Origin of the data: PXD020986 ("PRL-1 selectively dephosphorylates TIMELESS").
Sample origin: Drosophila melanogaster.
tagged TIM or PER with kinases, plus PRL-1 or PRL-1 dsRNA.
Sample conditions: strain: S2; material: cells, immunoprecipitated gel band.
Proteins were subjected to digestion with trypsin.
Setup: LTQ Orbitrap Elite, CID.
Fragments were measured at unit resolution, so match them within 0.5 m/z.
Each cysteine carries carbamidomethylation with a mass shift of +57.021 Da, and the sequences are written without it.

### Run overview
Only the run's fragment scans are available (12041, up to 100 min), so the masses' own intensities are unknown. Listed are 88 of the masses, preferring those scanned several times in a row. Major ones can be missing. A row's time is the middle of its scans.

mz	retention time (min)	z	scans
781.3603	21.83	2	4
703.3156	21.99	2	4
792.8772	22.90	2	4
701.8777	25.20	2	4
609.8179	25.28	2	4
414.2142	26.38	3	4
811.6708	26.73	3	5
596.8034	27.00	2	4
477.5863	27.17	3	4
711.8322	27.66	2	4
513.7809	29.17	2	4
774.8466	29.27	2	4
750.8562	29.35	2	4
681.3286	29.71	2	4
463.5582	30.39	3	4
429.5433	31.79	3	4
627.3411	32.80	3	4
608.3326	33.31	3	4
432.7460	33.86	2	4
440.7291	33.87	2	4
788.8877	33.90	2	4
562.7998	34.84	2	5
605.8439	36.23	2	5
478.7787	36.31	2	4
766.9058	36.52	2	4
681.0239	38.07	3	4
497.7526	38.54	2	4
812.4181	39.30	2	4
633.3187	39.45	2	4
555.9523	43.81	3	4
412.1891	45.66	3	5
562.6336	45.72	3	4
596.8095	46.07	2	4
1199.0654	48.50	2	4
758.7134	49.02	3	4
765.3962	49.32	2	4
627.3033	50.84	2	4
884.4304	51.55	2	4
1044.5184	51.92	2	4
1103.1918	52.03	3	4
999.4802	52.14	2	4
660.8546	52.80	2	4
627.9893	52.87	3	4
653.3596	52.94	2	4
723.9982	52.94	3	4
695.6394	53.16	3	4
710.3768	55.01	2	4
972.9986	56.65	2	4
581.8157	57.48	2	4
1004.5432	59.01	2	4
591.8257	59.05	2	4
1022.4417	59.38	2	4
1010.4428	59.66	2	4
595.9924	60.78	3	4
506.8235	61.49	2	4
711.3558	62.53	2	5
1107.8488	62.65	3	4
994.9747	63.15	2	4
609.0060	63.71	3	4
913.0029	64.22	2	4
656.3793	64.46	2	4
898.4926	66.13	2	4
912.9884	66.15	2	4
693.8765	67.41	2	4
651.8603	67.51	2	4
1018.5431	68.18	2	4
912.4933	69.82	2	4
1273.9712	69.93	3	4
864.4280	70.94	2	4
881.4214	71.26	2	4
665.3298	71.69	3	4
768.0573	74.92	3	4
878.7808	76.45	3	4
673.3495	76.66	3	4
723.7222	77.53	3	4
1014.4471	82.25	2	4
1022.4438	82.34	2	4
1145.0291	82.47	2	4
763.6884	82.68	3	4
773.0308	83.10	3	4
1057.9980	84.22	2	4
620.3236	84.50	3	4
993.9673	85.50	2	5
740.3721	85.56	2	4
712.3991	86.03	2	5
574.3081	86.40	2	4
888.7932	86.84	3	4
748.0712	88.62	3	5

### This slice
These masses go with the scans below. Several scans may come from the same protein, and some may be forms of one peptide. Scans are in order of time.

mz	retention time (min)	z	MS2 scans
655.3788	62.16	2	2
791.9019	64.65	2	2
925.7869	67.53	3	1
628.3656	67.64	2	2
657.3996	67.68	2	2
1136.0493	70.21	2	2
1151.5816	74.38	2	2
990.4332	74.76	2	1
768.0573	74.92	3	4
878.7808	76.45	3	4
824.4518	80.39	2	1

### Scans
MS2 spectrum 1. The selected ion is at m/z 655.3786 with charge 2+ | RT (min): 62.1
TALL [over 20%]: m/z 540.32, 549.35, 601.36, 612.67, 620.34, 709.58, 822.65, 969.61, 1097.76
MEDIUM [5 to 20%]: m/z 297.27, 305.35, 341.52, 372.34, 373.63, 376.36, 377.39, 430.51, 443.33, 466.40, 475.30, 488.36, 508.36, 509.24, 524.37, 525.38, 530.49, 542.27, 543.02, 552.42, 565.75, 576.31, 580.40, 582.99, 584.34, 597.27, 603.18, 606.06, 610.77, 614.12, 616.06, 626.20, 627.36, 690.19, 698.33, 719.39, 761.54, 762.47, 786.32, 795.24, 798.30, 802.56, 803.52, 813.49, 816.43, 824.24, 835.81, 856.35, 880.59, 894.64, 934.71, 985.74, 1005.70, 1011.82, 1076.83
Peak annotations: y3 +ASK at 305.35; y4 +A at 376.36; y5 +V at 475.30; y7 +AY at 709.58; y8 +L at 822.65; y9 +F at 969.61; y10 +Q at 1097.76; y11^2+ +I at 606.06; b3 +VIQ at 341.52; b4 +F at 488.36; b5 +L at 601.36; b8 +AYV at 934.71; b9 +A at 1005.70; b10 +A at 1076.83
Best match: VIQFLAYVAASK
Probability: 99%
Next best: none found

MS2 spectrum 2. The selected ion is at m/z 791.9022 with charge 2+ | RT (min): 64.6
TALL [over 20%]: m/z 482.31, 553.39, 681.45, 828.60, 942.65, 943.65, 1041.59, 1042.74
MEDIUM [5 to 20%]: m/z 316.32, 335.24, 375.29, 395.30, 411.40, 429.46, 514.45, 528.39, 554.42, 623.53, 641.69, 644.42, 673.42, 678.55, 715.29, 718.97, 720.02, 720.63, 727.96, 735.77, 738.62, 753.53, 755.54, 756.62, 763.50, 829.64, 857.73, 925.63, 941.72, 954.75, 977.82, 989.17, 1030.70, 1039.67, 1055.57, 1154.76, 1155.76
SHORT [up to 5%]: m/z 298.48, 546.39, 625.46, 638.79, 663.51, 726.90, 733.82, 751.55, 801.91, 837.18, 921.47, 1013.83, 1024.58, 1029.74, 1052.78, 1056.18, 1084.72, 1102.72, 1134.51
Peak annotations: y2 +CR at 335.24; y3 +F at 482.31; y4 +A at 553.39; y5 +Q at 681.45; y6 +F at 828.60; y7 +N at 942.65; y8 +V at 1041.59; y9 +I at 1154.76; b3 +ISD at 316.32; b4 +L at 429.46; b7 +IVN at 755.54; b9 +FQ at 1030.70; y5-H2O at 663.51; y8-NH3 at 1024.58; b4-H2O at 411.40; b6-H2O at 623.53; b7-NH3 at 738.62; b10-NH3 at 1084.72; a5 at 514.45; y4 13C at 554.42; b7 13C at 756.62; y6 13C at 829.64; y7 13C at 943.65; y8 13C at 1042.74; y9 13C at 1155.76
Best match: ISDLIVNFQAFCR
Probability: 99%
Next best: none found

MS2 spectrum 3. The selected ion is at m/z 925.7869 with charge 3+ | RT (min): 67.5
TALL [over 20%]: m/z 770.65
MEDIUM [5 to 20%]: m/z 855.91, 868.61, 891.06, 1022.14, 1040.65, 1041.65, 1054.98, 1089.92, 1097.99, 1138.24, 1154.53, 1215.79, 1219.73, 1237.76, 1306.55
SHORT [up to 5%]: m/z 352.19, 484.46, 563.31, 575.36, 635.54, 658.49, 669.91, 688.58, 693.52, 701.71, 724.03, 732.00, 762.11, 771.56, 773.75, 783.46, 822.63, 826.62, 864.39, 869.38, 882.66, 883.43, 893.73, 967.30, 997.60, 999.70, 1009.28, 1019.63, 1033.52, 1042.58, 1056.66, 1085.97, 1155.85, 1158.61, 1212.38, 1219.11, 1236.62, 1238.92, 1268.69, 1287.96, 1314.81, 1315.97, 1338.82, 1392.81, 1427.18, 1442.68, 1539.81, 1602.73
Peak annotations: y9 at 1056.66; y13 at 1442.68; y14 +P at 1539.81; y14^2+ at 770.65; y16^2+ +PV at 868.61; b7 at 783.46; b10 +GSL at 1040.65; b12 +PV at 1236.62; y10-NH3 or y22^2+ at 1154.53
Best match: SYAFLSNGSLPVPGVDDYAEFQATVK
Probability: 90%
Next best: none found

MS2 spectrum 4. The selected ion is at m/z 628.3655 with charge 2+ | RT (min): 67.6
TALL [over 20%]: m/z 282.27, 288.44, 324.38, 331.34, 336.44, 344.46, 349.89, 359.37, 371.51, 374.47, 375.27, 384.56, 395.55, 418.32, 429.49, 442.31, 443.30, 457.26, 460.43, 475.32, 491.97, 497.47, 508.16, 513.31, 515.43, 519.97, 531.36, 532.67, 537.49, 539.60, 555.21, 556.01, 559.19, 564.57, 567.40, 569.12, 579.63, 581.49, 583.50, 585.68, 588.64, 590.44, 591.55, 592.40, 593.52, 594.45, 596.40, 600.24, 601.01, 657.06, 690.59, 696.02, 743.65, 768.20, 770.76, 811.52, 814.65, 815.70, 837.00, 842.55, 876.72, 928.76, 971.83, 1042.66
Peak annotations: y3 +IAK at 331.34; y4 +E at 460.43; y5 +A at 531.36; y7 +LV at 743.65; y8 +A at 814.65; y9 +N at 928.76; b4 at 442.31; b5 +A at 513.31; y8 13C at 815.70
Best match: VDINALVAEIAK
Probability: 90%
Next best: none found

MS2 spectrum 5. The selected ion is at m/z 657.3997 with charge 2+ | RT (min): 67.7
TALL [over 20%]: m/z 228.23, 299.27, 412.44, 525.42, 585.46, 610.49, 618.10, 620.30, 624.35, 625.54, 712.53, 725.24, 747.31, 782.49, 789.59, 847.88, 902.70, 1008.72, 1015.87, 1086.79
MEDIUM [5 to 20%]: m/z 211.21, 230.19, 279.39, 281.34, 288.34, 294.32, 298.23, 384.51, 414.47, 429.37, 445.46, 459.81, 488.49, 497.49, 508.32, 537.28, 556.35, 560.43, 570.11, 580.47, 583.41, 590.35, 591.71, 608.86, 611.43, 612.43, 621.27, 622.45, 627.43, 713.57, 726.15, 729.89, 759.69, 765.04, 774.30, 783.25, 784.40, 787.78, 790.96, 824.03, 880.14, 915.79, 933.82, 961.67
Peak annotations: y2 +IR at 288.34; y4 +SI at 488.49; y5 +P at 585.46; y7 +FG at 789.59; y8 +I at 902.70; y9 +I at 1015.87; y10 +A at 1086.79; b2 +NL at 228.23; b3 +A at 299.27; b4 +I at 412.44; b5 +I at 525.42; b2-NH3 at 211.21; b3-H2O at 281.34; b7-NH3 at 712.53; b10-H2O at 1008.72; a5 at 497.49; b7-NH3 13C at 713.57
Best match: NLAIIFGPSIIR
Probability: 99%
Next best: none found

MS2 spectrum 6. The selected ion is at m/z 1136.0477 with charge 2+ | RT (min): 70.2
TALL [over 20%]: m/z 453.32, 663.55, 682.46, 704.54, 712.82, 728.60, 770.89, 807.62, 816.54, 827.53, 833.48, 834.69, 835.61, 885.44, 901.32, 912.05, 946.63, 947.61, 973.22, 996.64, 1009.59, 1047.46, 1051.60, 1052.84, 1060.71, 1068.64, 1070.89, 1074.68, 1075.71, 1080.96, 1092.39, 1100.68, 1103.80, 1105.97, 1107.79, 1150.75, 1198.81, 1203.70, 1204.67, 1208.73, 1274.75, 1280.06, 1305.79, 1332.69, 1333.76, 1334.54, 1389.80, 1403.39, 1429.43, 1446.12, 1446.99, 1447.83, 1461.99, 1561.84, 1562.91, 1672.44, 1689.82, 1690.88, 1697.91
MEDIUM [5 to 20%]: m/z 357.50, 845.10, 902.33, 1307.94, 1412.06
Peak annotations: y6 at 704.54; y7 +E at 833.48; y8 +L at 946.63; y9 +Q at 1074.68; y10 +E at 1203.70; y11 +E at 1332.69; y14^2+ +QDL at 845.10; b9 at 1068.64; y7-NH3 at 816.54; b4-NH3 at 453.32; b9-NH3 at 1051.60; y9 13C at 1075.71; y11 13C at 1333.76
Best match: LELNIQDLEEQLEEEEAAR
Probability: 99%
Next best: none found

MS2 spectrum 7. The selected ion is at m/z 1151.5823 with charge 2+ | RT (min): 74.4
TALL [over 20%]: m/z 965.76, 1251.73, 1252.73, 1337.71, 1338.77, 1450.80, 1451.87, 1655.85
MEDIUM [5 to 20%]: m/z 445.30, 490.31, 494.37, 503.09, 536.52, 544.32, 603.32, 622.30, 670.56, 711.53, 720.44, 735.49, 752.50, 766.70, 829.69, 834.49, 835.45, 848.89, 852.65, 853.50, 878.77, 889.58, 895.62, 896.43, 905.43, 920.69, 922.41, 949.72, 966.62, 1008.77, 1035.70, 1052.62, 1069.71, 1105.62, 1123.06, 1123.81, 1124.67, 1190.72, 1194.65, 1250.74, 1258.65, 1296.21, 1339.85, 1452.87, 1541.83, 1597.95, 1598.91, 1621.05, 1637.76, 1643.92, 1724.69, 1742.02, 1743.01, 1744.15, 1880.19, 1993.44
Peak annotations: y6 at 766.70; y7 +E at 895.62; y8 +I at 1008.77; y11 +GAN at 1250.74; y12 +S at 1337.71; y13 +I at 1450.80; y14 +F at 1597.95; y16 +SG at 1742.02; b4 at 490.31; b8 at 852.65; b9 +I at 965.76; b10 +S at 1052.62; b16 at 1637.76; y9-NH3 at 1105.62; b5-NH3 at 544.32; b8-H2O at 834.49; b10-NH3 at 1035.70; y7 13C at 896.43; b9 13C at 966.62; y12 13C at 1338.77; y14 13C at 1598.91; y16 13C at 1743.01
Best match: INFDASGFISGANIETYLLEK
Probability: 99%
Next best: none found

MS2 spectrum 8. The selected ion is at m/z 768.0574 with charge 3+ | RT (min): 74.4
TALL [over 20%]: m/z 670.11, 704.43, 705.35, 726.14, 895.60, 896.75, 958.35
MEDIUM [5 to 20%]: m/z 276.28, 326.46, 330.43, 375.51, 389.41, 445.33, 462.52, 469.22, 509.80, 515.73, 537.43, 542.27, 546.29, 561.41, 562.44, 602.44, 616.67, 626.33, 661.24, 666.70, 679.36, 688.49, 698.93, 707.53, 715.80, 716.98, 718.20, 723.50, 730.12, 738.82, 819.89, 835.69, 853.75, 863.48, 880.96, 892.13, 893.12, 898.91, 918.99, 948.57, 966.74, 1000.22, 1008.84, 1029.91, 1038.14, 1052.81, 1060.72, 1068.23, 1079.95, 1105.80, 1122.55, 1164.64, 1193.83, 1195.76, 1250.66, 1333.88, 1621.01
Same neutral mass as scan 7, in a different charge state and at about the same time. The peaks in common include scan 7's b10, y7, y8 and y11.
Peak annotations: y2 +EK at 276.28; y3 +L at 389.41; y7 at 895.60; y8 +I at 1008.84; y9 +N at 1122.55; y10 +A at 1193.83; y11 +G at 1250.66; y11^2+ at 626.33; y13^2+ +IS at 726.14; y19^2+ at 1038.14; b3 +INF at 375.51; b5 +DA at 561.41; b10 at 1052.81; b14^2+ at 704.43; y9-NH3 at 1105.80; b7-NH3 at 688.49; b17-H2O^2+ at 892.13; b9-NH3 or b18-H2O^2+ at 948.57; y7 13C at 896.75
Best match: INFDASGFISGANIETYLLEK
Probability: 99%
Next best: none found

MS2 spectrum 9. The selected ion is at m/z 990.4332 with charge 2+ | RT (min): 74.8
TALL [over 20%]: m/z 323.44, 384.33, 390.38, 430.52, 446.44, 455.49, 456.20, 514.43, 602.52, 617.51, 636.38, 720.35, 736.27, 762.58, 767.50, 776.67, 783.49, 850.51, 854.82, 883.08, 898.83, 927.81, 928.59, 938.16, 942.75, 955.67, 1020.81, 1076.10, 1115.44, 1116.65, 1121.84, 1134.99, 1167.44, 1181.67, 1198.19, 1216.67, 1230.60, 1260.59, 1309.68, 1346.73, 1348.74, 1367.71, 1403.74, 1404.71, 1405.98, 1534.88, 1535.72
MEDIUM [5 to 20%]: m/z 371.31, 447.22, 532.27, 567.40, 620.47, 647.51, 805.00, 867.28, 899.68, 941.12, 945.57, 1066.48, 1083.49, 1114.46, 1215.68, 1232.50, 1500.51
Peak annotations: y5 at 636.38; y6 +F at 783.49; y7 +D at 898.83; y8^2+ +E at 514.43; y9 +S at 1114.46; y10 +T at 1215.68; y11 +M at 1346.73; y12 +G at 1403.74; y13 +M at 1534.88; b4 at 446.44; b6-NH3 at 617.51; y7 13C at 899.68; y12 13C at 1404.71
Best match: SMNIMGMTSEDFNSIFR
Probability: 95%
Next best: none found

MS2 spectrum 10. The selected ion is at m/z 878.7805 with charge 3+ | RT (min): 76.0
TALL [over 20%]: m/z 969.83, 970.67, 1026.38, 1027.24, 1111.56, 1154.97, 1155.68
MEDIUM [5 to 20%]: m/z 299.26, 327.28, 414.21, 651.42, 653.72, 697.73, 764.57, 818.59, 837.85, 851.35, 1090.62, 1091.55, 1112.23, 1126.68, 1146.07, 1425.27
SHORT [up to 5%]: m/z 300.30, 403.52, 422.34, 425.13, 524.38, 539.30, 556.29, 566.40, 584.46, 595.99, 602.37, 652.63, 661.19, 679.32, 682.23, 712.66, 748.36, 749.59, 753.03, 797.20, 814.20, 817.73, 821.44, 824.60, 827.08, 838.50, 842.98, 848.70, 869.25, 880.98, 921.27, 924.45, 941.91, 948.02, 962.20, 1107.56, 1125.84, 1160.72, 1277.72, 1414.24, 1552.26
Peak annotations: y12^2+ at 712.66; y14^2+ +YS at 837.85; y16^2+ +YT at 969.83; y17^2+ +I at 1026.38; y19^2+ +GL at 1111.56; y20^2+ +S at 1154.97; b2 +YY at 327.28; b3 +S at 414.21; b5 +GL at 584.46; b6 +I at 697.73; b5-H2O at 566.40; a2 at 299.26; y20-H2O^2+ or y20-NH3^2+ at 1146.07
Best match: YYSGLIYTYSGLFCVVVNPYKK
Probability: 90%
Next best: none found

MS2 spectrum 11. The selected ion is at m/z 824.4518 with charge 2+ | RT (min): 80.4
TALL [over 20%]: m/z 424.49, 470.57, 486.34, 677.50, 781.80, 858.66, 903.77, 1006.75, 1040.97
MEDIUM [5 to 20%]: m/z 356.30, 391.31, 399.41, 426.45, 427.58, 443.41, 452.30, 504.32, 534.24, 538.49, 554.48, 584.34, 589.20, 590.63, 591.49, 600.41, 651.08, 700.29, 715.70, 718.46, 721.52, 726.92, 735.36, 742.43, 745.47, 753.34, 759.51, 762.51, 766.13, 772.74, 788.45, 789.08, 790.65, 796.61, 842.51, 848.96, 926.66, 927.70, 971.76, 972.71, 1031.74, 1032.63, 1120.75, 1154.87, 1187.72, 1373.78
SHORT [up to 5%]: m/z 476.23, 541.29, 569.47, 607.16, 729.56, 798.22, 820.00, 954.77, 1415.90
Peak annotations: y5 at 590.63; y6 +S at 677.50; y7 +L at 790.65; y8 +L at 903.77; y9 +Q at 1031.74; b3 +FQD at 391.31; b4 +L at 504.32; b6 +LQ at 745.47; b7 +L at 858.66; b8 +L at 971.76; y8-H2O^2+ at 443.41; b4-H2O at 486.34; b5-NH3 at 600.41; b8-NH3 at 954.77; b8 13C at 972.71
Best match: FQDLLQLLSQVESK
Probability: 99%
Next best: none found

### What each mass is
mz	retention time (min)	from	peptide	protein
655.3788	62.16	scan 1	VIQFLAYVAASK	zip
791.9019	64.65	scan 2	ISDLIVNFQAFCR	zip
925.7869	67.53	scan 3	SYAFLSNGSLPVPGVDDYAEFQATVK	zip
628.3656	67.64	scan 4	VDINALVAEIAK	rod
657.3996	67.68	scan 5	NLAIIFGPSIIR	RhoGAP19D
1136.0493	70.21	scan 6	LELNIQDLEEQLEEEEAAR	zip
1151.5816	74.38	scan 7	INFDASGFISGANIETYLLEK	zip
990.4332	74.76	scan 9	SMNIMGMTSEDFNSIFR	zip
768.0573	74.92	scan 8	INFDASGFISGANIETYLLEK	zip
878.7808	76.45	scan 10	YYSGLIYTYSGLFCVVVNPYKK	zip
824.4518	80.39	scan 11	FQDLLQLLSQVESK	rod

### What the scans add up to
- Scans 1, 2, 3, 6, 7, 8, 9 and 10: 7 peptides of Myosin heavy chain, non-muscle (zip, Q99323). These scans cover residues 156-177, 238-249, 340-360, 398-440, 870-882 and 1032-1050 of its 2057 residues.
- Scans 4 and 11: 2 peptides of Rough deal protein (rod, O96695). These scans cover residues 434-447 and 1743-1754 of its 2098 residues.